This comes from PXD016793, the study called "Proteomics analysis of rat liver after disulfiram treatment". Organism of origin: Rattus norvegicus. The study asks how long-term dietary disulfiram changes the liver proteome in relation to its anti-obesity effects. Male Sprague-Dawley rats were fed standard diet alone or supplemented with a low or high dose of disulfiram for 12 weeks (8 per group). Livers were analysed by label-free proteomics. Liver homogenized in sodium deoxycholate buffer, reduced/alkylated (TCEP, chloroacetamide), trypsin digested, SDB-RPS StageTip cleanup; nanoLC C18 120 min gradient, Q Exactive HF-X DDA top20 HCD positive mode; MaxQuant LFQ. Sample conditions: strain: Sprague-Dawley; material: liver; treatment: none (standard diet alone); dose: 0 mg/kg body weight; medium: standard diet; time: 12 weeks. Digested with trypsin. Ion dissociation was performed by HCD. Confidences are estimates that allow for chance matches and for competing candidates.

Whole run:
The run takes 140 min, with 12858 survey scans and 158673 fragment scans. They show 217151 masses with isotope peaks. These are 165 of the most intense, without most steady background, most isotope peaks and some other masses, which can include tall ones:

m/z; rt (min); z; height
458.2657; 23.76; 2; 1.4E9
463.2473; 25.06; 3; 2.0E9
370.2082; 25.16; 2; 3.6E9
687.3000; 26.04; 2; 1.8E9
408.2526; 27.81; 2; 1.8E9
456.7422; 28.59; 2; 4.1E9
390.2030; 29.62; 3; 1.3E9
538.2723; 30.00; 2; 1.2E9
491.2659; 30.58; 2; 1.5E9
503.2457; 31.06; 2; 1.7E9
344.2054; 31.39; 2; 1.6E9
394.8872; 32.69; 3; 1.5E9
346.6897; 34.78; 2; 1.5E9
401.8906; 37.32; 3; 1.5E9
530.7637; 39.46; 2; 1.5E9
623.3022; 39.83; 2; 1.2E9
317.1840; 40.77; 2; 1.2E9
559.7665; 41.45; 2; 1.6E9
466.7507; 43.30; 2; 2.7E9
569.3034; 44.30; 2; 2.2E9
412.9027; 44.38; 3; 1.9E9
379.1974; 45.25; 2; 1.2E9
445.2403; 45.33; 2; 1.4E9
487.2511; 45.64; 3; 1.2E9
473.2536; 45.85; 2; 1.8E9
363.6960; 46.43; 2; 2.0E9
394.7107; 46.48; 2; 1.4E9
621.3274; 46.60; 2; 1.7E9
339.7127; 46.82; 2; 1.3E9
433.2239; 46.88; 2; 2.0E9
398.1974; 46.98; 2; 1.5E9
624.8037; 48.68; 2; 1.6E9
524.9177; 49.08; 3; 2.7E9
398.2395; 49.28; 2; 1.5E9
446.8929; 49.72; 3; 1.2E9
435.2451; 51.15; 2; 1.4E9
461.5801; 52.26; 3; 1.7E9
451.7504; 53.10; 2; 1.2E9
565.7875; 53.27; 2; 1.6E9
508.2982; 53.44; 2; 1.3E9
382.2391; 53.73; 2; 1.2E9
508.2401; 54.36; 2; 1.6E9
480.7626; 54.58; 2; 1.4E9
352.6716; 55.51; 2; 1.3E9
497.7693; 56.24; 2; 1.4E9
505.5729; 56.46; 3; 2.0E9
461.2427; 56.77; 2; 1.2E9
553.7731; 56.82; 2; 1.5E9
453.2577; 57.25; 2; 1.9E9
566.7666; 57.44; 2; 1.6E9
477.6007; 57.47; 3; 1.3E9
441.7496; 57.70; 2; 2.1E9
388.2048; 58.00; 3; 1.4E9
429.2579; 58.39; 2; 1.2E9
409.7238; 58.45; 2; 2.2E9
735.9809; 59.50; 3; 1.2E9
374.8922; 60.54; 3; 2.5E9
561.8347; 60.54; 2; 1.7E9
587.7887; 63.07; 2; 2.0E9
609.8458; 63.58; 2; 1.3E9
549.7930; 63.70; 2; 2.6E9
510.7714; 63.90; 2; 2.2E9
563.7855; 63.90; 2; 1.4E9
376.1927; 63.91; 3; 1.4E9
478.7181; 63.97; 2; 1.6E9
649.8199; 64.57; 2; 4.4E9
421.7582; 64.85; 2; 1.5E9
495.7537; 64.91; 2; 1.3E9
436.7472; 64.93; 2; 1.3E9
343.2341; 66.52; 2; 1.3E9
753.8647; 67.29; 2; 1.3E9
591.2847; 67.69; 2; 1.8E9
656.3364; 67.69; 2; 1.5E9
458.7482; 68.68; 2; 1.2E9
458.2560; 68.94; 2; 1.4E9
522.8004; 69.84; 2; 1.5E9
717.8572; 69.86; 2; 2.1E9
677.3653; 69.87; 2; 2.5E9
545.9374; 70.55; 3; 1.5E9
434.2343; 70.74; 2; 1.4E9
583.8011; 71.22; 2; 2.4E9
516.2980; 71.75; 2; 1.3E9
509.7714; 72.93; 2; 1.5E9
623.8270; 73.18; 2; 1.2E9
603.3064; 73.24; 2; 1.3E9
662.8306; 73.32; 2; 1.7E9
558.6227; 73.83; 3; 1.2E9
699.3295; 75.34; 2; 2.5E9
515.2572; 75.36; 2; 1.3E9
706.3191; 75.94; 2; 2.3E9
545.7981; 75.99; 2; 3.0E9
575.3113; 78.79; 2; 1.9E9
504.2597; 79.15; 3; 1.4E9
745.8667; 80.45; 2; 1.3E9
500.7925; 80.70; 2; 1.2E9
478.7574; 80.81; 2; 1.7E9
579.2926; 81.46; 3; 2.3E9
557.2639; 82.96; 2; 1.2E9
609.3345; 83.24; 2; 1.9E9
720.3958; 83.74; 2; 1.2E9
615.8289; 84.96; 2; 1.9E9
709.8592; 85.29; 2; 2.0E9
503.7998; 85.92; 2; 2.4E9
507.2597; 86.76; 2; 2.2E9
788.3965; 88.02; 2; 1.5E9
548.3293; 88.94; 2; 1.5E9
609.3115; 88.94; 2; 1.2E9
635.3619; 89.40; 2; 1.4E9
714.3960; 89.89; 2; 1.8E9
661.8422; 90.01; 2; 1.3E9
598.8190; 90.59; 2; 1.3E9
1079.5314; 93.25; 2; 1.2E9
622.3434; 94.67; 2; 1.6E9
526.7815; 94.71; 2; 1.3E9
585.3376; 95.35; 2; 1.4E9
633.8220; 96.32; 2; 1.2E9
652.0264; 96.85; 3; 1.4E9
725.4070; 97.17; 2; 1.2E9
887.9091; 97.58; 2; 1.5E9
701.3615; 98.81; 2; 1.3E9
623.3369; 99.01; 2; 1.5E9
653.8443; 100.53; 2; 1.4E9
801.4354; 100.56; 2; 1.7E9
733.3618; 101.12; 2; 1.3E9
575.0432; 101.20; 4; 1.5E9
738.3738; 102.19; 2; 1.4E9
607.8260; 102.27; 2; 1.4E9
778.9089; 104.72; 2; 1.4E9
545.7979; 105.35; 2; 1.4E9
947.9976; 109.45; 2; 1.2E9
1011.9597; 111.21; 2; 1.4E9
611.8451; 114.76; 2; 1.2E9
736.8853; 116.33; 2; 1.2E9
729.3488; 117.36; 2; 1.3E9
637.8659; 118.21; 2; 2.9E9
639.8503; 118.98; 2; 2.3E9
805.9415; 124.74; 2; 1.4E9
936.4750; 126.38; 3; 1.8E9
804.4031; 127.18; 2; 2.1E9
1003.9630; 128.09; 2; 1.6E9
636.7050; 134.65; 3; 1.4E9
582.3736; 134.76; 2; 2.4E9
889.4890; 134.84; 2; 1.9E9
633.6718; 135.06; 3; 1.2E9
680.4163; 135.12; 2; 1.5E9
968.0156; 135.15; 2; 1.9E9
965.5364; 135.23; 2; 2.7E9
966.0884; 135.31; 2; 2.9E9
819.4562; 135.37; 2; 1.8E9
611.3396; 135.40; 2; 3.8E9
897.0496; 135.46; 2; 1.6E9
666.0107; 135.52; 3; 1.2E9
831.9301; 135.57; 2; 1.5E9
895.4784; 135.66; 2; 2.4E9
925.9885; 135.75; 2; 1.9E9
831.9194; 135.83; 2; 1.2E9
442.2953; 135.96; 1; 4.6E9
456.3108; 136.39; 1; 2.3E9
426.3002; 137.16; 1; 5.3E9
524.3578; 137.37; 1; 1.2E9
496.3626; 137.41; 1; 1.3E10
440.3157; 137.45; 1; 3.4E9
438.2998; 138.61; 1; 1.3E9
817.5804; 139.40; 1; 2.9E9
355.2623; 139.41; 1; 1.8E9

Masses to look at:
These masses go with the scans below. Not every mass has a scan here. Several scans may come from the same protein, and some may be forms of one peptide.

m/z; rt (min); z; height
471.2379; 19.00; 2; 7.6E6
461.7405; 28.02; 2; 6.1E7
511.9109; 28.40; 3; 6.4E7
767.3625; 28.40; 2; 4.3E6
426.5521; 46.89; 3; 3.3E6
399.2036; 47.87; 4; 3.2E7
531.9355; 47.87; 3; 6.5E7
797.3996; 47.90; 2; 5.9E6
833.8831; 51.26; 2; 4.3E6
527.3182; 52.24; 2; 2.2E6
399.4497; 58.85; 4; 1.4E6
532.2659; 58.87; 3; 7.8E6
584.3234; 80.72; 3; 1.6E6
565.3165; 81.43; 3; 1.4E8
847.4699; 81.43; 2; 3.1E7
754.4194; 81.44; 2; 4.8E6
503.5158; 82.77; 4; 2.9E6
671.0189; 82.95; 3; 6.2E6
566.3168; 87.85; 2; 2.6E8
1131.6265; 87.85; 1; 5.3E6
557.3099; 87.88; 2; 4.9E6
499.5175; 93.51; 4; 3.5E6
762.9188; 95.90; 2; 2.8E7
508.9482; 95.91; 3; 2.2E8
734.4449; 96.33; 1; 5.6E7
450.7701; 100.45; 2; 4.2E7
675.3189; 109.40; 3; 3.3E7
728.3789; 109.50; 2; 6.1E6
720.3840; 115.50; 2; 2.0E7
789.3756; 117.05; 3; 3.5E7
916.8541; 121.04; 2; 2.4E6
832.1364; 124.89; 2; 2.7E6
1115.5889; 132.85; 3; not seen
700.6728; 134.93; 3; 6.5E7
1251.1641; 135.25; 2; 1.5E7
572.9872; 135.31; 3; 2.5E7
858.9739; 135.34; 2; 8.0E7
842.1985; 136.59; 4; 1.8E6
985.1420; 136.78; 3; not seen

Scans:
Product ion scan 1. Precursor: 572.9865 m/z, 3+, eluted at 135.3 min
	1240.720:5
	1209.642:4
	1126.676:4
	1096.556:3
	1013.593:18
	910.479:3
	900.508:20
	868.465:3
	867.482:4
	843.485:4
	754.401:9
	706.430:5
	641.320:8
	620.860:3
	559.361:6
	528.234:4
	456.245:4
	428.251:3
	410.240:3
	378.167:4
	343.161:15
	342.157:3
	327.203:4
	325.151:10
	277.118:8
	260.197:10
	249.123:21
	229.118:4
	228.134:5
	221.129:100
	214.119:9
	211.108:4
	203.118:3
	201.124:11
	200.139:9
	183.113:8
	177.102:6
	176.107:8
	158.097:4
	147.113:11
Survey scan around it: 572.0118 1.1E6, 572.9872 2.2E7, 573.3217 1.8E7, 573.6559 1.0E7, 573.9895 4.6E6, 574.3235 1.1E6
Identified fragments:
y1 +K: 147.113
y2 +I: 260.197
y4 +WI: 559.361
y5 +F: 706.430
y6 +H: 843.485
y7 +G: 900.508
y8 +L: 1013.593
y9 +I: 1126.676
y10 +N: 1240.720
y10^2: 620.860
b2 +TF: 249.123
b3 +E: 378.167
a2: 221.129
NI-CO internal: 200.139
EV-CO internal: 201.124
EV-H2O internal: 211.108
VN internal: 214.119
NI internal: 228.134
EV internal: 229.118
FE internal: 277.118
EVN-H2O internal: 325.151
VNI internal: 327.203
GHF internal: 342.157
EVN internal: 343.161
EVNI internal: 456.245
GHFW internal: 528.234
Hits:
* TFEVNILGHFWIIK | 99%
From: 17-beta-hydroxysteroid dehydrogenase 13 (Hsd17b13, Q5M875)

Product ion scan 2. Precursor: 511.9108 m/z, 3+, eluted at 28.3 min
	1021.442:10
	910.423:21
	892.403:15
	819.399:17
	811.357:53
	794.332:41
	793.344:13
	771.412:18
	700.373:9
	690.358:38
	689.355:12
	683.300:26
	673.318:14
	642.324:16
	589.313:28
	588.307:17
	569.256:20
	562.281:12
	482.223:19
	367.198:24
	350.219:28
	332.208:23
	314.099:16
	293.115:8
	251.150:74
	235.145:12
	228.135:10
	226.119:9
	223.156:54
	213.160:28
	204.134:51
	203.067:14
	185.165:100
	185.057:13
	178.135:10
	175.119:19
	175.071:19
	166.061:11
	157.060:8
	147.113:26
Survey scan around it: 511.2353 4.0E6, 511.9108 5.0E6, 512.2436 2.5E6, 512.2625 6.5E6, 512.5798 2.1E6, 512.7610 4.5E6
Identified fragments:
y1 +K: 147.113
y2 +G: 204.134
y5 +DKD: 562.281
y8 +SDQ: 892.403
y9 +E: 1021.442
b2 +HL: 251.150
b3 +V: 350.219
b5 +YE: 642.324
y6-NH3: 673.318
b3-H2O: 332.208
a2: 223.156
Hits:
* HLVYESDQDKDGK | 99%
From: Calumenin (Calu, G3V6S3)

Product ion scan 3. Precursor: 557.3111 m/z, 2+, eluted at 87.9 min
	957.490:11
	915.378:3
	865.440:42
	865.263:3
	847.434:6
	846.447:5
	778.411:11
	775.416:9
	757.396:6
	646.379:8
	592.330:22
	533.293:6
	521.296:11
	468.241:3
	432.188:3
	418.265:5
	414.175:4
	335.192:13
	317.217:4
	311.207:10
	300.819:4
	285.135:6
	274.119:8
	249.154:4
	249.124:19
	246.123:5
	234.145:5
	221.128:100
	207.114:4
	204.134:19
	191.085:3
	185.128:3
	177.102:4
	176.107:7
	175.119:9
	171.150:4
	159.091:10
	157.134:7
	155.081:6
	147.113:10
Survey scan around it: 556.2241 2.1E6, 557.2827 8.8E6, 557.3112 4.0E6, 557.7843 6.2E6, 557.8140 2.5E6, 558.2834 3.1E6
Identified fragments:
y1 +K: 147.113
y2 +G: 204.134
y3 +L: 317.217
y4 +T: 418.265
y5 +D: 533.293
y6 +L: 646.379
y7 +E: 775.416
y8 +A: 846.447
b2 +AL: 185.128
b5 +T[Dehydrated]AE: 468.241
a2: 157.134
Hits:
* ALT[Dehydrated]AELDTLGK | 90%
From: 17-beta-hydroxysteroid dehydrogenase 13 (Hsd17b13, Q5M875)

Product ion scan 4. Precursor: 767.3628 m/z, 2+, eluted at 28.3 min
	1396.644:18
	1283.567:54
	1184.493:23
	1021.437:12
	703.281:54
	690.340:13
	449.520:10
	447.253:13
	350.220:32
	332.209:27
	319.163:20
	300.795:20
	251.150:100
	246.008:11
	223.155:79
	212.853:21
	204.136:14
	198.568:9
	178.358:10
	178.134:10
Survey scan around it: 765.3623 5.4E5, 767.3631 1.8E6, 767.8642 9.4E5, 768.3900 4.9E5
The same neutral mass as scan 2, at another charge and at about the same time. The peaks in common include scan 2's b2, b3, y2 and y9.
Identified fragments:
y2 +GK: 204.136
y3 +D: 319.163
y4 +K: 447.253
y6 +QD: 690.340
y9 +ESD: 1021.437
y10 +Y: 1184.493
y11 +V: 1283.567
y12 +L: 1396.644
b2 +HL: 251.150
b3 +V: 350.220
b3-H2O: 332.209
a2: 223.155
Hits:
* HLVYESDQDKDGK | 99%
From: Calumenin (Calu, G3V6S3)

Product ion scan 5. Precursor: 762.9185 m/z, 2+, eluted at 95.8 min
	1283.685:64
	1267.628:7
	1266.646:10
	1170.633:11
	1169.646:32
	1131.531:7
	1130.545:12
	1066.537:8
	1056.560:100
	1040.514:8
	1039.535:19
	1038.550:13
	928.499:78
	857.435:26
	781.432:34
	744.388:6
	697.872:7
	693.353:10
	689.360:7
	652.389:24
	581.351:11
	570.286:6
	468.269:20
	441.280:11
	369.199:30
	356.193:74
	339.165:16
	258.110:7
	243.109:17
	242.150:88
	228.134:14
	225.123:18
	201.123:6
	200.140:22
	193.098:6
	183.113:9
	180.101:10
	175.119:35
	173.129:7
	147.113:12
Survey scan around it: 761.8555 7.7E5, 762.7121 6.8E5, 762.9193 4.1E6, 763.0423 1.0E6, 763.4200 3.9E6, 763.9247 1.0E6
Identified fragments:
y1 +R: 175.119
y3 +GH: 369.199
y4 +V: 468.269
y5 +I: 581.351
y6 +A: 652.389
y7 +E: 781.432
y8 +F: 928.499
y9 +Q: 1056.560
y10 +I: 1169.646
y11 +N: 1283.685
b2 +IQ: 242.150
b3 +N: 356.193
y9-H2O: 1038.550
y9-NH3: 1039.535
b2-NH3: 225.123
b3-NH3: 339.165
NI-CO internal: 200.140
NI internal: 228.134
QN internal: 243.109
Hits:
* IQNIQFEAIVGHR | 99%
From: 17-beta-hydroxysteroid dehydrogenase 13 (Hsd17b13, Q5M875)

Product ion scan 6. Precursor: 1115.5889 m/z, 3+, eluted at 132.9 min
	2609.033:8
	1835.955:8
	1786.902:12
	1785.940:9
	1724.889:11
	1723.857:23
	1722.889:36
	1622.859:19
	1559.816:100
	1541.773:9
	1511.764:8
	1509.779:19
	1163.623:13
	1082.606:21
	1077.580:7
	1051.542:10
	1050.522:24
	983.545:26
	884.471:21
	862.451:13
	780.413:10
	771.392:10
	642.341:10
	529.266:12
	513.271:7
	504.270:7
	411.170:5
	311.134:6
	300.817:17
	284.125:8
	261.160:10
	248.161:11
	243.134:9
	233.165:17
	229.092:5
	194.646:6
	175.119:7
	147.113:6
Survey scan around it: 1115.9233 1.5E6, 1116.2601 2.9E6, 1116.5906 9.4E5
Identified fragments:
y1 +K: 147.113
y2 +T: 248.161
y7: 862.451
y9 +ST: 1050.522
y10 +L: 1163.623
y14: 1559.816
y14^2: 780.413
y15 +Y: 1722.889
y16 +I: 1835.955
b5: 529.266
b6 +I: 642.341
b7 +E: 771.392
b8 +I: 884.471
b9 +V: 983.545
b10 +V: 1082.606
b15: 1509.779
b16 +I: 1622.859
b17 +Y: 1785.940
NN internal: 229.092
IE internal: 243.134
PAD internal: 284.125
Hits:
* KEVGDIEIVVNNAGAIYPADLLSTKDEEITK | 90%
From: 17-beta-hydroxysteroid dehydrogenase 13 (Hsd17b13, Q5M875)

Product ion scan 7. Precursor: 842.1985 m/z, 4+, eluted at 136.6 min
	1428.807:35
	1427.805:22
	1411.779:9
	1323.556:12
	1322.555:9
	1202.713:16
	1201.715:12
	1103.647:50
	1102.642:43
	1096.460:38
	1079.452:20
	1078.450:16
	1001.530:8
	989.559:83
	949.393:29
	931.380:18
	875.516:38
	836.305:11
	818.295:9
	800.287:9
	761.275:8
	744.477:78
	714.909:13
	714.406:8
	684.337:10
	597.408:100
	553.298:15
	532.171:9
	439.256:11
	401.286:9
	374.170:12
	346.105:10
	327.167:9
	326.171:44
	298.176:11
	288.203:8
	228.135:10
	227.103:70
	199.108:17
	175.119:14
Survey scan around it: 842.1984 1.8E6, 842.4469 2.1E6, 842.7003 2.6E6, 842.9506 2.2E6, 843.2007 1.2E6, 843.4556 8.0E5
Identified fragments: -
Hits: no confident match
Several fragments fit a peptide of similar m/z: ESM[Oxidation]GEQTGLFPEVLNMFPVLLR, charge 3, m/z 841.76; its peaks: y1 175.119, y2 288.203, y3 401.286, y5 597.408, y6 744.477, b8 836.305, y7 875.516, b9 949.393, y8 989.559, b10 1096.460, y9 1102.642, y10 1201.715, b12 1322.555, y12 1427.805

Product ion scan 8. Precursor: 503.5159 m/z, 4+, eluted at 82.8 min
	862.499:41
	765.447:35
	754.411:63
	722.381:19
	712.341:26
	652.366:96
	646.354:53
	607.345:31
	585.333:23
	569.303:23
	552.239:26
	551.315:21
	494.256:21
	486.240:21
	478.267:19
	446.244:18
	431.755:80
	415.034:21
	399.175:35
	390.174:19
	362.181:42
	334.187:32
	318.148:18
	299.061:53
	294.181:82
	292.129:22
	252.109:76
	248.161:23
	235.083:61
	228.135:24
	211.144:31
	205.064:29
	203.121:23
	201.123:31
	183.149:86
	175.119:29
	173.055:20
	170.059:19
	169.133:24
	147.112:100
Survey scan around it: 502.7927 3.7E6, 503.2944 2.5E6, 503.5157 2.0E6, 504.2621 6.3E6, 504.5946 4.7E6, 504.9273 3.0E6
Identified fragments:
y1 +K: 147.112
y2 +T: 248.161
y5 +GFV: 551.315
b3 +LGM[Oxidation]: 318.148
Hits:
* LGM[Oxidation]IVDKIDTDKDGFVTK | 60%
* anything else | 40%
From: a variant or close relative of Calumenin (Calu, G3V6S3), if the peptide is right

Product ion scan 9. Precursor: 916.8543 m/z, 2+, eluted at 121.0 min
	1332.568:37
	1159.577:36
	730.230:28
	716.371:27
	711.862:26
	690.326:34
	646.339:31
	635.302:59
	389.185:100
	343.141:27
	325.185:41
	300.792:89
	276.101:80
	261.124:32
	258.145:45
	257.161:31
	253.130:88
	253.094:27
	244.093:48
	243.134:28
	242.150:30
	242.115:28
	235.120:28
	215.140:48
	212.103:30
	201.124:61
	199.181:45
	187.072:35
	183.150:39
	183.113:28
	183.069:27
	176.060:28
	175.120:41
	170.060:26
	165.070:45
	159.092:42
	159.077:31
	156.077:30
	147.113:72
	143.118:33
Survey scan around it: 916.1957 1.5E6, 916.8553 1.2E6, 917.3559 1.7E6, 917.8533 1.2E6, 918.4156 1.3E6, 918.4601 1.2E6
Identified fragments: -
Hits: no confident match

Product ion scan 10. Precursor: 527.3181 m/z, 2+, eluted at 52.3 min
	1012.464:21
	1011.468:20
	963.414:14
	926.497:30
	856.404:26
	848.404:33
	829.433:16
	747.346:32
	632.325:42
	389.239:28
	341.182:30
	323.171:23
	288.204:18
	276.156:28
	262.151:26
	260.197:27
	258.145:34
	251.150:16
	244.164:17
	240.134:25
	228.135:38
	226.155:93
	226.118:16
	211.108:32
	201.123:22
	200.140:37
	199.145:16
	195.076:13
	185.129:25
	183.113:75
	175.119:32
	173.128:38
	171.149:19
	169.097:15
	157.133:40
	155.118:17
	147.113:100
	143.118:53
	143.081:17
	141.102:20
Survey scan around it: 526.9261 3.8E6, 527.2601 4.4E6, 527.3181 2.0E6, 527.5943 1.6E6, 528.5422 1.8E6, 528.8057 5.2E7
Identified fragments: -
Hits: not identified

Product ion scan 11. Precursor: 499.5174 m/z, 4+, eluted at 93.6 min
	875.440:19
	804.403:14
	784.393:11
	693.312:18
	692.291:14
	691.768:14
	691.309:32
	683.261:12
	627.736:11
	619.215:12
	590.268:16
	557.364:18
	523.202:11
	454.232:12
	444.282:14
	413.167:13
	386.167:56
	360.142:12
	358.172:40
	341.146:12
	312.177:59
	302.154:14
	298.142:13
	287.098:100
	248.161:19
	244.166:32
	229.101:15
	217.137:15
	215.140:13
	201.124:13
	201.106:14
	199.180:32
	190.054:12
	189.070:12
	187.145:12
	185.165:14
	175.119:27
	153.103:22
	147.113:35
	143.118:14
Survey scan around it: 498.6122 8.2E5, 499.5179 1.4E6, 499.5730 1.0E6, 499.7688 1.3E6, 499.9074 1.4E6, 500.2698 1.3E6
Identified fragments:
y1 +K: 147.113
y2 +T: 248.161
b3 +LGM: 302.154
b2-H2O: 153.103
a2: 143.118
Hits:
* LGMIVDKIDTDKDGFVTK | 60%
* anything else | 40%
From: a variant or close relative of Calumenin (Calu, G3V6S3), if the peptide is right

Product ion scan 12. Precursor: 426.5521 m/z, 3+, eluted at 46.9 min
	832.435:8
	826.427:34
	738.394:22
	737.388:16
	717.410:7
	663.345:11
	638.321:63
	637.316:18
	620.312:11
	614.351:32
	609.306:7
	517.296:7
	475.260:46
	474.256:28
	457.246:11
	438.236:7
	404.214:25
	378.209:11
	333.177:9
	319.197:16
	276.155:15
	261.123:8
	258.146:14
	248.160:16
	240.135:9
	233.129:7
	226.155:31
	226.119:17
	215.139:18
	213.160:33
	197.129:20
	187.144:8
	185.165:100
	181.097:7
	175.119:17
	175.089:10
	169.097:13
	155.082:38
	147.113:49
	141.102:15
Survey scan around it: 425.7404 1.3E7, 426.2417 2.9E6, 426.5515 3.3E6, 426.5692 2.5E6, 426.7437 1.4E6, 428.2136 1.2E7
Identified fragments:
y1 +K: 147.113
y2 +T: 248.160
y3 +A: 319.197
y7: 717.410
y8 +D: 832.435
a2: 175.089
Hits:
* MADKDGDLIATK | 90%
From: Calumenin (Calu, G3V6S3)

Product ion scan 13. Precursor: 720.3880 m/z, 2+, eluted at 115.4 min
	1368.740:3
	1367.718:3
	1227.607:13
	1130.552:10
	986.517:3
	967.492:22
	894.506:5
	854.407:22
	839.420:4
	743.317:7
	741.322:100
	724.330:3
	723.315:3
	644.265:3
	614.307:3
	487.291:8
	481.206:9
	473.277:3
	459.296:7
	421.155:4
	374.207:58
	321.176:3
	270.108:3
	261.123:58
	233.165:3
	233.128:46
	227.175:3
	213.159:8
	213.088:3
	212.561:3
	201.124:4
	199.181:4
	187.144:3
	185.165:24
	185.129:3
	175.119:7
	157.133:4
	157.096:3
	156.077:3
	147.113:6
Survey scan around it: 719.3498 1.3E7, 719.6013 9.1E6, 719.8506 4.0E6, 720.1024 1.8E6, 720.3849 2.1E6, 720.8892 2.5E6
Identified fragments:
y1 +K: 147.113
y3 +SS: 321.176
y4 +C[Carbamidomethyl]: 481.206
y5 +Y: 644.265
y6 +P: 741.322
y7 +I: 854.407
y8 +L: 967.492
y9 +Y: 1130.552
y10 +P: 1227.607
y10^2: 614.307
b2 +VI: 213.159
b4 +PY: 473.277
y6-H2O: 723.315
a2: 185.165
LI-CO internal: 199.181
LI internal: 227.175
PY-CO internal: 233.128
PY internal: 261.123
IPY internal: 374.207
PYC[Carbamidomethyl] internal: 421.155
IPYL internal: 487.291
Hits:
* VIPYLIPYC[Carbamidomethyl]SSK | 90%
From: 17-beta-hydroxysteroid dehydrogenase 13 (Hsd17b13, Q5M875)

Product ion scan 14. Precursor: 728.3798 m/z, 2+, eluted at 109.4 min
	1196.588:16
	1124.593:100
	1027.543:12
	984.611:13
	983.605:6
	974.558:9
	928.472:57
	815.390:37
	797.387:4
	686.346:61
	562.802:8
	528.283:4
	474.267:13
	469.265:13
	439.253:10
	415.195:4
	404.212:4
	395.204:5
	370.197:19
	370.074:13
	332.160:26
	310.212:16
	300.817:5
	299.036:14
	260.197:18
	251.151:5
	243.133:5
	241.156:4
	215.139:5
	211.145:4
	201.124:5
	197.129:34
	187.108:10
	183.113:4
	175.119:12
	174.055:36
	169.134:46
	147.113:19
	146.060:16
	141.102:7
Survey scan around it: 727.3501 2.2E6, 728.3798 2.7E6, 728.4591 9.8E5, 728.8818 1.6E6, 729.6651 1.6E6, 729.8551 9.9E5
Identified fragments:
y1 +R: 175.119
y4 +EVA: 474.267
y6 +PD: 686.346
y7 +E: 815.390
y8 +L: 928.472
y9 +V: 1027.543
y10 +P: 1124.593
y10^2: 562.802
b2 +LW[Dioxidation]: 332.160
b4 +PV: 528.283
y7-H2O: 797.387
PV-CO internal: 169.134
PV internal: 197.129
LE-CO internal: 215.139
LE internal: 243.133
PVL internal: 310.212
W[Dioxidation]PV internal: 415.195
PVLE internal: 439.253
Hits:
* LW[Dioxidation]PVLEPDEVAR | 90%
From: 17-beta-hydroxysteroid dehydrogenase 13 (Hsd17b13, Q5M875)

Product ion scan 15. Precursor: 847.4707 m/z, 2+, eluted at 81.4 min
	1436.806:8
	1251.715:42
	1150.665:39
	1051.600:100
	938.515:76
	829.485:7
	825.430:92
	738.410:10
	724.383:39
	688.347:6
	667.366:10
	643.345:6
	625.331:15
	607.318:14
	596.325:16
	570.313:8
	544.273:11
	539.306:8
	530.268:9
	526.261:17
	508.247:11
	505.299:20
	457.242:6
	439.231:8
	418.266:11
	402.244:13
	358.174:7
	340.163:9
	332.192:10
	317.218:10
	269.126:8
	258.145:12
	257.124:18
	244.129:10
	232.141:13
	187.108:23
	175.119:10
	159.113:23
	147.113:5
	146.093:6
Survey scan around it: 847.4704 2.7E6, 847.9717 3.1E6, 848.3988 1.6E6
Identified fragments:
y1 +R: 175.119
y2 +G: 232.141
y4 +GI: 402.244
y5 +H: 539.306
y6 +G: 596.325
y7 +A: 667.366
y8 +G: 724.383
y9 +T: 825.430
y10 +I: 938.515
y11 +L: 1051.600
y12 +V: 1150.665
y13 +T: 1251.715
y15 +GQ: 1436.806
b2 +SV: 187.108
b3 +A: 258.145
b6 +GQT: 544.273
b7 +V: 643.345
b6-H2O: 526.261
b7-H2O: 625.331
b8-H2O: 738.410
a2: 159.113
AGQ internal: 257.124
AGQT internal: 358.174
Hits:
* SVAGQTVLITGAGHGIGR | 99%
From: 17-beta-hydroxysteroid dehydrogenase 13 (Hsd17b13, Q5M875)

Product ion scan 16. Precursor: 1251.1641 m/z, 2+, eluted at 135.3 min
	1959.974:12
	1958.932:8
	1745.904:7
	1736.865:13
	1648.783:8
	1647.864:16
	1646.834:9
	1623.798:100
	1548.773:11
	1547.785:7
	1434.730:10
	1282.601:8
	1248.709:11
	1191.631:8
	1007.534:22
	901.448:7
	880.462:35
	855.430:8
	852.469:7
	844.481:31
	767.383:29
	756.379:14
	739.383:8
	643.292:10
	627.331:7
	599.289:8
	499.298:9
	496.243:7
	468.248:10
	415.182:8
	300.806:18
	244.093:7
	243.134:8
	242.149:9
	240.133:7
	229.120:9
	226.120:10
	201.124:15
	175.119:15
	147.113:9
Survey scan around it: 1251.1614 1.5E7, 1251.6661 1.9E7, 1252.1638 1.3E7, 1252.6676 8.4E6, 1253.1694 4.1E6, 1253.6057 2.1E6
Identified fragments:
y1 +K: 147.113
y8: 844.481
y9 +Y: 1007.534
y15: 1547.785
b2 +EV: 229.120
b6: 643.292
b7 +I: 756.379
b8 +V: 855.430
b5-H2O: 496.243
b17-H2O: 1736.865
a2: 201.124
GAI internal: 242.149
GDIE internal: 415.182
Hits:
* EVGDIEIVVNNAGAIYPADLLSTK | 90%
From: 17-beta-hydroxysteroid dehydrogenase 13 (Hsd17b13, Q5M875)

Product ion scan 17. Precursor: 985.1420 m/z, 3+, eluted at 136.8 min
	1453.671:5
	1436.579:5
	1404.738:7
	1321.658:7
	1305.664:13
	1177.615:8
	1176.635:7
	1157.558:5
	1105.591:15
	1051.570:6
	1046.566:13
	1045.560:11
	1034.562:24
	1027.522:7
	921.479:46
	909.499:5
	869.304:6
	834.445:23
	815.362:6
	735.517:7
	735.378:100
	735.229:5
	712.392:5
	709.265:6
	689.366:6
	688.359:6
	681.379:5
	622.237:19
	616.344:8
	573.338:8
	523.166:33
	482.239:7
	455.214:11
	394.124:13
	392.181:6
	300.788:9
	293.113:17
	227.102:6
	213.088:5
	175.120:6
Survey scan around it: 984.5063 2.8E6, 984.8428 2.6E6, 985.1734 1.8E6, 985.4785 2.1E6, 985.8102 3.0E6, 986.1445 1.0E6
Identified fragments:
y1 +R: 175.120
y4 +YGS: 482.239
y7 +PGV: 735.378
y8 +V: 834.445
y9 +S: 921.479
y10 +L: 1034.562
y11 +A: 1105.591
y12 +A: 1176.635
y13 +E: 1305.664
y14 +V: 1404.738
b3 +DDY: 394.124
b4 +E: 523.166
b5 +V: 622.237
b6 +S: 709.265
b7 +C[Carbamidomethyl]: 869.304
b12: 1436.579
PE internal: 227.102
YE internal: 293.113
YEV internal: 392.181
PELD internal: 455.214
PELDLL internal: 681.379
Hits:
* DDYEVSC[Carbamidomethyl]PELDLLVEAALSVPGVYGSR | 99%
From: Galactokinase (Galk1, A0A8I6ARU6)

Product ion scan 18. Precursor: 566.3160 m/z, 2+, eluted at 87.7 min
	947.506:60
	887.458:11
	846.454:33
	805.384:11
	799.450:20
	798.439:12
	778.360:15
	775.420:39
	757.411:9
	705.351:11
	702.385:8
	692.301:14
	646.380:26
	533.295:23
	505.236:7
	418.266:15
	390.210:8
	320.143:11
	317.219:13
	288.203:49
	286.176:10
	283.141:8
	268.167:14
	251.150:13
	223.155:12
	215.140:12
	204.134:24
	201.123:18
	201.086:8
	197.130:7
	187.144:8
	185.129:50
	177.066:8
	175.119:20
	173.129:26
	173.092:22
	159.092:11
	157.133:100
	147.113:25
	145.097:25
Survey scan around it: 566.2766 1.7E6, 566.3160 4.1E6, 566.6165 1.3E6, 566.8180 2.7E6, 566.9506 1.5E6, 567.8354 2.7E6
Compared with scan 3, the neutral mass is about 18.01 Da heavier. The peaks in common include that scan's y1, y2, y3, y4, y5, y6, y7 and y8.
Identified fragments:
y1 +K: 147.113
y2 +G: 204.134
y3 +L: 317.219
y4 +T: 418.266
y5 +D: 533.295
y6 +L: 646.380
y7 +E: 775.420
y8 +A: 846.454
y9 +T: 947.506
b2 +AL: 185.129
b3 +T: 286.176
y7-H2O: 757.411
b3-H2O: 268.167
a2: 157.133
TA-CO internal: 145.097
TA internal: 173.092
LT-CO internal: 187.144
LT-H2O internal: 197.130
AE internal: 201.086
LT internal: 215.140
Hits:
* ALTAELDTLGK | 99%
From: 17-beta-hydroxysteroid dehydrogenase 13 (Hsd17b13, Q5M875)

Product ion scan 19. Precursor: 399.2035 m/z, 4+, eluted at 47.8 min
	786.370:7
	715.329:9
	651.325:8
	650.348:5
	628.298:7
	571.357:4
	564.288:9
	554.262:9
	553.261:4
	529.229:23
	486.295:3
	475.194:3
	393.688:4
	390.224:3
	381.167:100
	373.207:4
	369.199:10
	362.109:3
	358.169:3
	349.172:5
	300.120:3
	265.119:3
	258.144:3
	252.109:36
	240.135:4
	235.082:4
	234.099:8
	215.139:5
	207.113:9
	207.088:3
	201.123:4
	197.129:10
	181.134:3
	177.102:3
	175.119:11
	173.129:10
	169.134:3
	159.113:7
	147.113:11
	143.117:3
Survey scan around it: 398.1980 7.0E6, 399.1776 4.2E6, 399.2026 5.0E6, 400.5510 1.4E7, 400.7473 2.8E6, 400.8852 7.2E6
Identified fragments:
y1 +R: 175.119
y3 +GH: 369.199
y4 +C[Carbamidomethyl]: 529.229
y4^2: 265.119
y5 +V: 628.298
y6 +S: 715.329
y6^2: 358.169
y7 +A: 786.370
y7^2: 393.688
VAS-H2O internal: 240.135
VAS internal: 258.144
Hits:
* NSGHIVTVASVC[Carbamidomethyl]GHR | 90%
From: 17-beta-hydroxysteroid dehydrogenase 13 (Hsd17b13, Q5M875)

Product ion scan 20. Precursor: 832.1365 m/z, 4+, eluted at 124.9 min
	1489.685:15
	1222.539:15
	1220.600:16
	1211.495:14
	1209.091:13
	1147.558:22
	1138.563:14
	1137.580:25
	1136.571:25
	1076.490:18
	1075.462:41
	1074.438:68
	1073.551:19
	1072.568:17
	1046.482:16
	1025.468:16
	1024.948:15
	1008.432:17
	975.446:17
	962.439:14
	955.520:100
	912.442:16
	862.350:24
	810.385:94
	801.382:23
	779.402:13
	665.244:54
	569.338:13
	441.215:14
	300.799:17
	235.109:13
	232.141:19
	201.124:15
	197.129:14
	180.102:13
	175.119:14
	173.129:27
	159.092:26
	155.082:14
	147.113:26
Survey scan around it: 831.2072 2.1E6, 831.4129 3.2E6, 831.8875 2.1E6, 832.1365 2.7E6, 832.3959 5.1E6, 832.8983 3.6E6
Identified fragments:
y1 +K: 147.113
y3 +YM: 441.215
y8: 1074.438
y9 +H: 1211.495
y16^2: 1024.948
b8: 862.350
b9 +I: 975.446
b10 +A: 1046.482
b2-CH4SO: 155.082
Hits:
* M[Oxidation]ADKDGDLIATKEEFTAFLHPEEYDYMK as its M+2 isotope | 90%
From: Calumenin (Calu, G3V6S3)

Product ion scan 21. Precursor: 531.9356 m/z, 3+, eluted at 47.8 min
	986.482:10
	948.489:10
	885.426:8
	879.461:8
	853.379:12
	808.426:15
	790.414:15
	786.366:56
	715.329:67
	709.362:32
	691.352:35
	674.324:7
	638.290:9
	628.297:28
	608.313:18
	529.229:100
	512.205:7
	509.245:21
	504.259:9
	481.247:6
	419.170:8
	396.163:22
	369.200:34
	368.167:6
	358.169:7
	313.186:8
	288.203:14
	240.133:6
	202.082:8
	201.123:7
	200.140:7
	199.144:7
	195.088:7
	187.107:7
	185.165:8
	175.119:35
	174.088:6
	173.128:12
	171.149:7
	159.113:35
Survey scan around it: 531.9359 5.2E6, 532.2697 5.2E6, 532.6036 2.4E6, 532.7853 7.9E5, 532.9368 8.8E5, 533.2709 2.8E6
Same neutral mass as scan 19, in a different charge state and at about the same time. Recurring here: scan 19's y1, y3, y4, y5, y6, y6^2 and y7.
Identified fragments:
y1 +R: 175.119
y3 +GH: 369.200
y4 +C[Carbamidomethyl]: 529.229
y5 +V: 628.297
y6 +S: 715.329
y6^2: 358.169
y7 +A: 786.366
y8 +V: 885.426
y9 +T: 986.482
b2 +NS: 202.082
b4 +GH: 396.163
b5 +I: 509.245
b6 +V: 608.313
b7 +T: 709.362
b8 +V: 808.426
b9 +A: 879.461
y4-NH3: 512.205
b7-H2O: 691.352
b8-H2O: 790.414
b10-H2O: 948.489
a2: 174.088
a4: 368.167
SV-CO internal: 159.113
VT-CO internal: 173.128
SV internal: 187.107
GH internal: 195.088
VT internal: 201.123
Hits:
* NSGHIVTVASVC[Carbamidomethyl]GHR | 99%
From: 17-beta-hydroxysteroid dehydrogenase 13 (Hsd17b13, Q5M875)

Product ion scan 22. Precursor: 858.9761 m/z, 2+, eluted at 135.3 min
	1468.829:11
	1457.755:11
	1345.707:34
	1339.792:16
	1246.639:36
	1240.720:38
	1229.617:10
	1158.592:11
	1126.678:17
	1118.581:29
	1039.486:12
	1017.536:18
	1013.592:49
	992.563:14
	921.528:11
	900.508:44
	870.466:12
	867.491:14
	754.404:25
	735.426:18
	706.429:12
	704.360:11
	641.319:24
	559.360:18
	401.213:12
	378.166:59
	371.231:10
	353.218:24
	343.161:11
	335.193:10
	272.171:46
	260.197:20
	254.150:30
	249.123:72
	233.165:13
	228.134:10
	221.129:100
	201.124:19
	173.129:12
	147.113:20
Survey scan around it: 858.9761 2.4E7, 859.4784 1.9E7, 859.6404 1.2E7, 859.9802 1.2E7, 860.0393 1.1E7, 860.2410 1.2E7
Same neutral mass as scan 1, in a different charge state and at about the same time. Recurring here: that scan's y1, y2, y4, y5, y7, y8, y9 and y10.
Identified fragments:
y1 +K: 147.113
y2 +I: 260.197
y4 +WI: 559.360
y5 +F: 706.429
y7 +GH: 900.508
y8 +L: 1013.592
y9 +I: 1126.678
y10 +N: 1240.720
y11 +V: 1339.792
y12 +E: 1468.829
b2 +TF: 249.123
b3 +E: 378.166
b6 +VNI: 704.360
b10: 1158.592
b12 +WI: 1457.755
a2: 221.129
NI internal: 228.134
EVN internal: 343.161
Hits:
* TFEVNILGHFWIIK | 99%
From: 17-beta-hydroxysteroid dehydrogenase 13 (Hsd17b13, Q5M875)

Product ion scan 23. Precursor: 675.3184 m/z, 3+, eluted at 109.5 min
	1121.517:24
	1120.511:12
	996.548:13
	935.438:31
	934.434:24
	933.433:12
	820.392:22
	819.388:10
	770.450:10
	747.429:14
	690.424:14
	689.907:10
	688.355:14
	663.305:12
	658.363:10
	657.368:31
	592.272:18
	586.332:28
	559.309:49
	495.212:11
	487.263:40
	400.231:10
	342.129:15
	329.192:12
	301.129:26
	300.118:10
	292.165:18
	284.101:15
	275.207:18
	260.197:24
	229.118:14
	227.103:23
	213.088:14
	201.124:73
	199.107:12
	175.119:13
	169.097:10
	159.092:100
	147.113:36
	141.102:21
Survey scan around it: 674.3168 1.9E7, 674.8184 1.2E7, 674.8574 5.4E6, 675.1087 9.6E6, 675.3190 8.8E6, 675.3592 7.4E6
Identified fragments:
y1 +R: 175.119
y3 +PG: 329.192
y4 +A: 400.231
y5 +S: 487.263
y6 +V: 586.332
y7 +A: 657.368
y8 +L: 770.450
y10 +PE: 996.548
Hits:
* AFM[Oxidation]EEFGAEPELAVSAPGR | 90%
From: Galactokinase (Galk1, A0A8I6ARU6)

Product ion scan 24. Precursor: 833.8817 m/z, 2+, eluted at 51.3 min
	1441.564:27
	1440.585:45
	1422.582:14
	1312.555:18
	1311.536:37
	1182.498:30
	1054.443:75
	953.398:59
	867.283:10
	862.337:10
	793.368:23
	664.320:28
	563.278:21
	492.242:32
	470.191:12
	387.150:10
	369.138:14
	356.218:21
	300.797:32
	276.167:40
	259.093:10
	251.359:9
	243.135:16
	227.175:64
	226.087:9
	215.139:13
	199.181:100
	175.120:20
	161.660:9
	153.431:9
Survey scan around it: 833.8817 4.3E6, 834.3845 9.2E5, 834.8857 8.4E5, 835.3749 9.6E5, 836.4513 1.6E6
Identified fragments:
y1 +R: 175.120
y2 +T: 276.167
y4 +SE: 492.242
y5 +A: 563.278
y6 +T: 664.320
y7 +E: 793.368
y8 +C[Carbamidomethyl]: 953.398
y9 +T: 1054.443
y10 +Q: 1182.498
y11 +E: 1311.536
y12 +E: 1440.585
b2 +LL: 227.175
b3 +E: 356.218
y12-H2O: 1422.582
a2: 199.181
LE-CO internal: 215.139
LE internal: 243.135
EE internal: 259.093
EEQ-H2O internal: 369.138
EEQ internal: 387.150
Hits:
* LLEEQTC[Carbamidomethyl]ETASETR | 99%
From: A-kinase anchor protein 8 (Akap8, Q63014)

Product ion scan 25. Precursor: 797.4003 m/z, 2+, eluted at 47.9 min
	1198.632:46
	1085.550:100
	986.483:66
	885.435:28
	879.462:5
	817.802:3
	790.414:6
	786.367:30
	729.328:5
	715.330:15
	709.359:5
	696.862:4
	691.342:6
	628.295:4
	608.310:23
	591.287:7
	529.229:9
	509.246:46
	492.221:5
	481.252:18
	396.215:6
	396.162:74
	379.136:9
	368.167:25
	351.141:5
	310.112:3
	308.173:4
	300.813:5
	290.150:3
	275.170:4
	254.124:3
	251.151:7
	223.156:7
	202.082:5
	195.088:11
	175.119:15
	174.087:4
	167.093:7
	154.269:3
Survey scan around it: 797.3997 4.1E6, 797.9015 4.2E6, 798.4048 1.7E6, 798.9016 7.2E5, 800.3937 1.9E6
Same neutral mass as scan 21, in a different charge state and at about the same time. Shared peaks include that scan's b9, y1, y4, y5, y6, y7, y8 and y9.
Identified fragments:
y1 +R: 175.119
y4 +C[Carbamidomethyl]GH: 529.229
y5 +V: 628.295
y6 +S: 715.330
y7 +A: 786.367
y8 +V: 885.435
y9 +T: 986.483
y10 +V: 1085.550
y11 +I: 1198.632
y13^2 +GH: 696.862
b2 +NS: 202.082
b4 +GH: 396.162
b5 +I: 509.246
b6 +V: 608.310
b7 +T: 709.359
b9 +VA: 879.462
b4-NH3: 379.136
b5-NH3: 492.221
b6-NH3: 591.287
b8-H2O: 790.414
a2: 174.087
a4: 368.167
a5: 481.252
GH-CO internal: 167.093
GH internal: 195.088
HI-CO internal: 223.156
HI internal: 251.151
GHI internal: 308.173
Hits:
* NSGHIVTVASVC[Carbamidomethyl]GHR | 99%
From: 17-beta-hydroxysteroid dehydrogenase 13 (Hsd17b13, Q5M875)

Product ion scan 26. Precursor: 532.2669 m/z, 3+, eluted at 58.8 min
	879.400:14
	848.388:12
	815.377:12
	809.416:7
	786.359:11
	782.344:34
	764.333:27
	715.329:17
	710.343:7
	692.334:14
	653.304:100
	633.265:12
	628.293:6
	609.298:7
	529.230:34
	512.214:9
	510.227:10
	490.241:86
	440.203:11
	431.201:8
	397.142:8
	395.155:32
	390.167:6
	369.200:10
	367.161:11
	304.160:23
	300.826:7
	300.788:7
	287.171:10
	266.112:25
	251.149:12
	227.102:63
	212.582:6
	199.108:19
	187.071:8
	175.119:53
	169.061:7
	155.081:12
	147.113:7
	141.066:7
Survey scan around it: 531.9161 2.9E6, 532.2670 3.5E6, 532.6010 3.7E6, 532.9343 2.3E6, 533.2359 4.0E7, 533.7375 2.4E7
Against scan 25, this peptide measures about 0.99 Da heavier. The peaks in common include that scan's y1, y4, y5, y6 and y7. Moved by the same mass: scan 25's b5 to 510.227, b6 to 609.298, b7 to 710.343.
Identified fragments:
y1 +R: 175.119
y3 +GH: 369.200
y4 +C[Carbamidomethyl]: 529.230
y5 +V: 628.293
y6 +S: 715.329
y7 +A: 786.359
b4: 397.142
b5 +I: 510.227
b6 +V: 609.298
b7 +T: 710.343
b8 +V: 809.416
b7-H2O: 692.334
Hits:
* N[Deamidated]SGHIVTVASVC[Carbamidomethyl]GHR | 90%
From: 17-beta-hydroxysteroid dehydrogenase 13 (Hsd17b13, Q5M875)

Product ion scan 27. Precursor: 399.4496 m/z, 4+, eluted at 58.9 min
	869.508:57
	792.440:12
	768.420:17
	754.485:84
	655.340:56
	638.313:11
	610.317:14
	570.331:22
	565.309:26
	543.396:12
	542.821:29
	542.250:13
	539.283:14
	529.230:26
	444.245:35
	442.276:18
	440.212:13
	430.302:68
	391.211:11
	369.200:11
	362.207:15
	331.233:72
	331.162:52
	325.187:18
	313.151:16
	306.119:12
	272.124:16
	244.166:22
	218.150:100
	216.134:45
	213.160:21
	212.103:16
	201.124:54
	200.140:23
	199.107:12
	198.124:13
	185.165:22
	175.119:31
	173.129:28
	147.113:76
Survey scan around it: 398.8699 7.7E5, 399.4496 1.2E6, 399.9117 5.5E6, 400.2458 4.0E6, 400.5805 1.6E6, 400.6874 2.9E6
Identified fragments:
y1 +R: 175.119
y3 +GH: 369.200
y4 +C[Carbamidomethyl]: 529.230
Hits:
* N[Deamidated]SGHIVTVASVC[Carbamidomethyl]GHR | 25%
* REAETQYEEQIAK | 10%
* anything else | 65%
From: 17-beta-hydroxysteroid dehydrogenase 13 (Hsd17b13, Q5M875), if the peptide is right

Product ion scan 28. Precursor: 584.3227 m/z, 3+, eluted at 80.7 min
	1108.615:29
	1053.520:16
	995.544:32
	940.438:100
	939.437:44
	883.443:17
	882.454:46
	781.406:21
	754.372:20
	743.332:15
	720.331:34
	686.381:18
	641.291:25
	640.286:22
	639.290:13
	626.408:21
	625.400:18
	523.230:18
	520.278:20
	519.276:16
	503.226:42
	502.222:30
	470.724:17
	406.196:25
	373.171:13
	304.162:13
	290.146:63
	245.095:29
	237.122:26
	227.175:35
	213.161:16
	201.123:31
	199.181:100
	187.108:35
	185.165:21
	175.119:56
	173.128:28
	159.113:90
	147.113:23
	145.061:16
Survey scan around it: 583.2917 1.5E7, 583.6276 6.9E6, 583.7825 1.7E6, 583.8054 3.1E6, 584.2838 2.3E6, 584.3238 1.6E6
Identified fragments:
y1 +R: 175.119
y8: 781.406
y9 +T: 882.454
y10 +I: 995.544
y11 +L: 1108.615
b2 +SV: 187.108
a2: 159.113
Hits:
* SVAGQTVLITGAGH[Carbamidomethyl]GIGR | 35%
* anything else | 65%
From: 17-beta-hydroxysteroid dehydrogenase 13 (Hsd17b13, Q5M875), if the peptide is right

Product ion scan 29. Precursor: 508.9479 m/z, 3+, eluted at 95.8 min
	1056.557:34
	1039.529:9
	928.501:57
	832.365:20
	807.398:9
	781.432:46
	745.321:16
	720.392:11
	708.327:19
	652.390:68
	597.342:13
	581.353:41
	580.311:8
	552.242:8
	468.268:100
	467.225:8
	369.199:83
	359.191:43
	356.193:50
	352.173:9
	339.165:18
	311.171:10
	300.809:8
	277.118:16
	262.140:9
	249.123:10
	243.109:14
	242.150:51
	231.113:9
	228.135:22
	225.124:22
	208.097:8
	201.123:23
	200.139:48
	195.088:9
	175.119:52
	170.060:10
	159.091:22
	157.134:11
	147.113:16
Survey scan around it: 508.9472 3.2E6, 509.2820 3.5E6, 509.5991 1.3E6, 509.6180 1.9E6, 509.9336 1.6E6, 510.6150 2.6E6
The same neutral mass as scan 5, in a different charge state and at about the same time. Shared peaks include scan 5's y1, y3, y4, y5, y6, y7, y8 and y9.
Identified fragments:
y1 +R: 175.119
y3 +GH: 369.199
y4 +V: 468.268
y5 +I: 581.353
y6 +A: 652.390
y7 +E: 781.432
y8 +F: 928.501
y9 +Q: 1056.557
b2 +IQ: 242.150
b3 +N: 356.193
b5 +IQ: 597.342
y3-NH3: 352.173
y9-NH3: 1039.529
b2-NH3: 225.124
b3-NH3: 339.165
b5-NH3: 580.311
GH internal: 195.088
NI-CO internal: 200.139
NI internal: 228.135
QN internal: 243.109
FE-CO internal: 249.123
FE internal: 277.118
Hits:
* IQNIQFEAIVGHR | 99%
From: 17-beta-hydroxysteroid dehydrogenase 13 (Hsd17b13, Q5M875)
Probable second peptide in the scan: EGHEVVGVFTIPDK, charge 3, m/z 509.60; its peaks: y1 147.113, y2 262.140, y3 359.191, b5 552.242, b7 708.327, y6 720.392, b8 807.398

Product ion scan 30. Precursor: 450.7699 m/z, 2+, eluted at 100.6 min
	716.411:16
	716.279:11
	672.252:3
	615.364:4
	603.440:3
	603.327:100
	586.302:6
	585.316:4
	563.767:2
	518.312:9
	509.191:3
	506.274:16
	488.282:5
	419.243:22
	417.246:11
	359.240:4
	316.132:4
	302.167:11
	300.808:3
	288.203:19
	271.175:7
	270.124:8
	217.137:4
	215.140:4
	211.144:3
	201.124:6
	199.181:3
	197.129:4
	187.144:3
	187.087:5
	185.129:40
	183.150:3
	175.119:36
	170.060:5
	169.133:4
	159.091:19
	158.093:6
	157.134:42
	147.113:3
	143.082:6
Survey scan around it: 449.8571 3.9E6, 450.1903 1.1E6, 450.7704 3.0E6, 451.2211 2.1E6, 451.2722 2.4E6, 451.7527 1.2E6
Identified fragments:
y1 +R: 175.119
y2 +L: 288.203
y3 +M: 419.243
y4 +S: 506.274
y5 +P: 603.327
y5^2: 302.167
y6 +L: 716.411
b2 +AL: 185.129
y1-NH3: 158.093
y2-NH3: 271.175
y5-H2O: 585.316
y5-NH3: 586.302
a2: 157.134
LP-CO internal: 183.150
LP internal: 211.144
PSM internal: 316.132
Hits:
* ALLPSMLR | 99%
From: 17-beta-hydroxysteroid dehydrogenase 13 (Hsd17b13, Q5M875)

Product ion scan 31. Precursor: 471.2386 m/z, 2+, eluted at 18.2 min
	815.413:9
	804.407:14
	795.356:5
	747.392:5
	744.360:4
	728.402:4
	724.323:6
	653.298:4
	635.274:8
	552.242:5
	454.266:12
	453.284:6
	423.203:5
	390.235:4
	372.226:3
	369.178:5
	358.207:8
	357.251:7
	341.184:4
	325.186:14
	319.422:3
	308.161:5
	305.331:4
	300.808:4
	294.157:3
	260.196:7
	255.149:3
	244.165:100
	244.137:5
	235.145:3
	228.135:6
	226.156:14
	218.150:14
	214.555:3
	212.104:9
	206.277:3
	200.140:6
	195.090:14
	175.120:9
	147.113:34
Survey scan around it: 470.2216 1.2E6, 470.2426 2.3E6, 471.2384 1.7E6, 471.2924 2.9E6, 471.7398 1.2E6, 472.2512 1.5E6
Identified fragments:
y1 +K: 147.113
y2 +A: 218.150
y4 +TA: 390.235
y7 +VEE: 747.392
y8 +G: 804.407
b2 +HG: 195.090
b3 +V: 294.157
b4 +E: 423.203
b4^2: 212.104
b5 +E: 552.242
b6 +T: 653.298
b7 +A: 724.323
b8 +A: 795.356
y2-H2O: 200.140
y4-H2O: 372.226
b6-H2O: 635.274
Hits:
* HGVEETAAK | 99%
From: 17-beta-hydroxysteroid dehydrogenase 13 (Hsd17b13, Q5M875)

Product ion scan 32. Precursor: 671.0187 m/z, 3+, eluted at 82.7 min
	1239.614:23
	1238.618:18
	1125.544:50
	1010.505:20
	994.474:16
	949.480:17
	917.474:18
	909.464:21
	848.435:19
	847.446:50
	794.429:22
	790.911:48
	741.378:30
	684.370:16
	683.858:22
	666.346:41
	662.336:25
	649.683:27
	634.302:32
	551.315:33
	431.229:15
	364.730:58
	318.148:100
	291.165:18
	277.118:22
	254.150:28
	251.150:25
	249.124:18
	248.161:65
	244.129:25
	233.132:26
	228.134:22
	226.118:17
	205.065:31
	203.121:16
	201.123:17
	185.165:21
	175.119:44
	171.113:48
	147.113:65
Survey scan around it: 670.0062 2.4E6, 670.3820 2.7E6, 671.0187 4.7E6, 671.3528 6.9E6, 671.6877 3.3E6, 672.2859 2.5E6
Identified fragments:
y1 +K: 147.113
y2 +T: 248.161
y5 +GFV: 551.315
y6 +D: 666.346
y7 +K: 794.429
y8 +D: 909.464
y9 +T: 1010.505
y10 +D: 1125.544
y11 +I: 1238.618
y12^2 +K: 683.858
y13^2 +D: 741.378
y14^2 +V: 790.911
y15^2 +I: 847.446
y17^2 +GM[Oxidation]: 949.480
b2 +LG: 171.113
b3 +M[Oxidation]: 318.148
b4 +I: 431.229
b3-CH4SO: 254.150
parent-CH4SO^3: 649.683
VT internal: 201.123
GM[Oxidation] internal: 205.065
DK internal: 244.129
y11 M+1: 1239.614
Hits:
* LGM[Oxidation]IVDKIDTDKDGFVTK | 99%
From: a variant or close relative of Calumenin (Calu, G3V6S3)

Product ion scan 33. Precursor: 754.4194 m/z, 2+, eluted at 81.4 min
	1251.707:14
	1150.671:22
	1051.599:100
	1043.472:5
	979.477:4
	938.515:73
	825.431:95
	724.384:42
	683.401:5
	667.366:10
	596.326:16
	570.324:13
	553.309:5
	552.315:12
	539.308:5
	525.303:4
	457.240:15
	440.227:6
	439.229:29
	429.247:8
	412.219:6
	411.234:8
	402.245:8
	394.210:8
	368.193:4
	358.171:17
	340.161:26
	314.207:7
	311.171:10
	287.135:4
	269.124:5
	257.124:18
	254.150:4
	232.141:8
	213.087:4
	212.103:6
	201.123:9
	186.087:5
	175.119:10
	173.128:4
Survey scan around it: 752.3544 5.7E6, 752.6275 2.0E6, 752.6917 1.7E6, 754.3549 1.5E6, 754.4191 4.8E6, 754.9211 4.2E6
Against scan 15, this peptide measures about 186.10 Da lighter. The two peak together, so the shorter may have broken off the longer in the ion source. Shared peaks include that scan's y6, y7, y8, y9, y10, y11, y12 and y13. Shifted by that mass: scan 15's b6 to 358.171 (b4 here), b7 to 457.240 (b5 here).
Identified fragments:
y1 +R: 175.119
y2 +G: 232.141
y4 +GI: 402.245
y5 +H: 539.308
y6 +G: 596.326
y7 +A: 667.366
y8 +G: 724.384
y9 +T: 825.431
y10 +I: 938.515
y11 +L: 1051.599
y12 +V: 1150.671
y13 +T: 1251.707
b3 +AGQ: 257.124
b4 +T: 358.171
b5 +V: 457.240
b6 +L: 570.324
b4-H2O: 340.161
b5-H2O: 439.229
b6-H2O: 552.315
a5: 429.247
TV-CO internal: 173.128
GQ internal: 186.087
TV internal: 201.123
GQT-H2O internal: 269.124
GQT internal: 287.135
TVL internal: 314.207
Hits:
* AGQTVLITGAGHGIGR | 99%
From: 17-beta-hydroxysteroid dehydrogenase 13 (Hsd17b13, Q5M875)

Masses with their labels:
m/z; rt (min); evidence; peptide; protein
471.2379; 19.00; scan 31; HGVEETAAK; Hsd17b13
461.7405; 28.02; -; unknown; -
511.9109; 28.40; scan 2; HLVYESDQDKDGK; Calu
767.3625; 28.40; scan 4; HLVYESDQDKDGK; Calu
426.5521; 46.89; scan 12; MADKDGDLIATK; Calu
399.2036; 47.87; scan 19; NSGHIVTVASVC[Carbamidomethyl]GHR; Hsd17b13
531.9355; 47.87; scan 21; NSGHIVTVASVC[Carbamidomethyl]GHR; Hsd17b13
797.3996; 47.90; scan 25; NSGHIVTVASVC[Carbamidomethyl]GHR; Hsd17b13
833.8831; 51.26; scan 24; LLEEQTC[Carbamidomethyl]ETASETR; Akap8
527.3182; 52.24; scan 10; unknown; -
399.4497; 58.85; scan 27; N[Deamidated]SGHIVTVASVC[Carbamidomethyl]GHR (only a guess); Hsd17b13, if the peptide is right
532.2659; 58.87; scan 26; N[Deamidated]SGHIVTVASVC[Carbamidomethyl]GHR; Hsd17b13
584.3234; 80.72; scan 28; SVAGQTVLITGAGH[Carbamidomethyl]GIGR (only a guess); Hsd17b13, if the peptide is right
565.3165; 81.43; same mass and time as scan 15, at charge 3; SVAGQTVLITGAGHGIGR; Hsd17b13
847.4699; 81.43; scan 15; SVAGQTVLITGAGHGIGR; Hsd17b13
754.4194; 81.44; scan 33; AGQTVLITGAGHGIGR; Hsd17b13
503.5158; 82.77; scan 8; LGM[Oxidation]IVDKIDTDKDGFVTK (uncertain); a variant or close relative of Calu, if the peptide is right
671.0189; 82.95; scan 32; LGM[Oxidation]IVDKIDTDKDGFVTK; a variant or close relative of Calu
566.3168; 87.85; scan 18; ALTAELDTLGK; Hsd17b13
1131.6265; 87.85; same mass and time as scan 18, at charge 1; ALTAELDTLGK; Hsd17b13
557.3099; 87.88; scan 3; ALT[Dehydrated]AELDTLGK; Hsd17b13
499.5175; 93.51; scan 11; LGMIVDKIDTDKDGFVTK (uncertain); a variant or close relative of Calu, if the peptide is right
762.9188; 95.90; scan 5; IQNIQFEAIVGHR; Hsd17b13
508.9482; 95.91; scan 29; IQNIQFEAIVGHR; Hsd17b13
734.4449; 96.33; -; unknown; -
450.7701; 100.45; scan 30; ALLPSMLR; Hsd17b13
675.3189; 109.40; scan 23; AFM[Oxidation]EEFGAEPELAVSAPGR; Galk1
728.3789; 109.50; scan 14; LW[Dioxidation]PVLEPDEVAR; Hsd17b13
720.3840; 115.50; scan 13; VIPYLIPYC[Carbamidomethyl]SSK; Hsd17b13
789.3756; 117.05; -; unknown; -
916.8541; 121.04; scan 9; unknown; -
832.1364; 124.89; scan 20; M[Oxidation]ADKDGDLIATKEEFTAFLHPEEYDYMK as its M+2 isotope; Calu
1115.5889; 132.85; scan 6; KEVGDIEIVVNNAGAIYPADLLSTKDEEITK; Hsd17b13
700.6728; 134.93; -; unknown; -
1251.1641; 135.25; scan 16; EVGDIEIVVNNAGAIYPADLLSTK; Hsd17b13
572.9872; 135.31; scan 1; TFEVNILGHFWIIK; Hsd17b13
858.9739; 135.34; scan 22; TFEVNILGHFWIIK; Hsd17b13
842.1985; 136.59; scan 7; unknown; -
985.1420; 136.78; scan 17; DDYEVSC[Carbamidomethyl]PELDLLVEAALSVPGVYGSR; Galk1

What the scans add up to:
- Scans 1, 3, 5, 6, 13, 14, 15, 16, 18, 19, 21, 22, 25, 26, 29, 30, 31 and 33: 12 peptides of 17-beta-hydroxysteroid dehydrogenase 13 (Hsd17b13, Q5M875). These scans cover residues 33-50, 71-79, 109-161, 163-189, 198-208, 233-244 and 284-296 of its 300 residues. Scans 27 and 28 may belong here too.
- Scans 2, 4, 12, 20 and 32: 4 peptides of Calumenin (Calu, G3V6S3) or of its close relatives. Scans 8 and 11 may belong here too.
- Scans 17 and 23: 2 peptides of Galactokinase (Galk1, A0A8I6ARU6). These scans cover residues 19-37 and 316-342 of its 441 residues.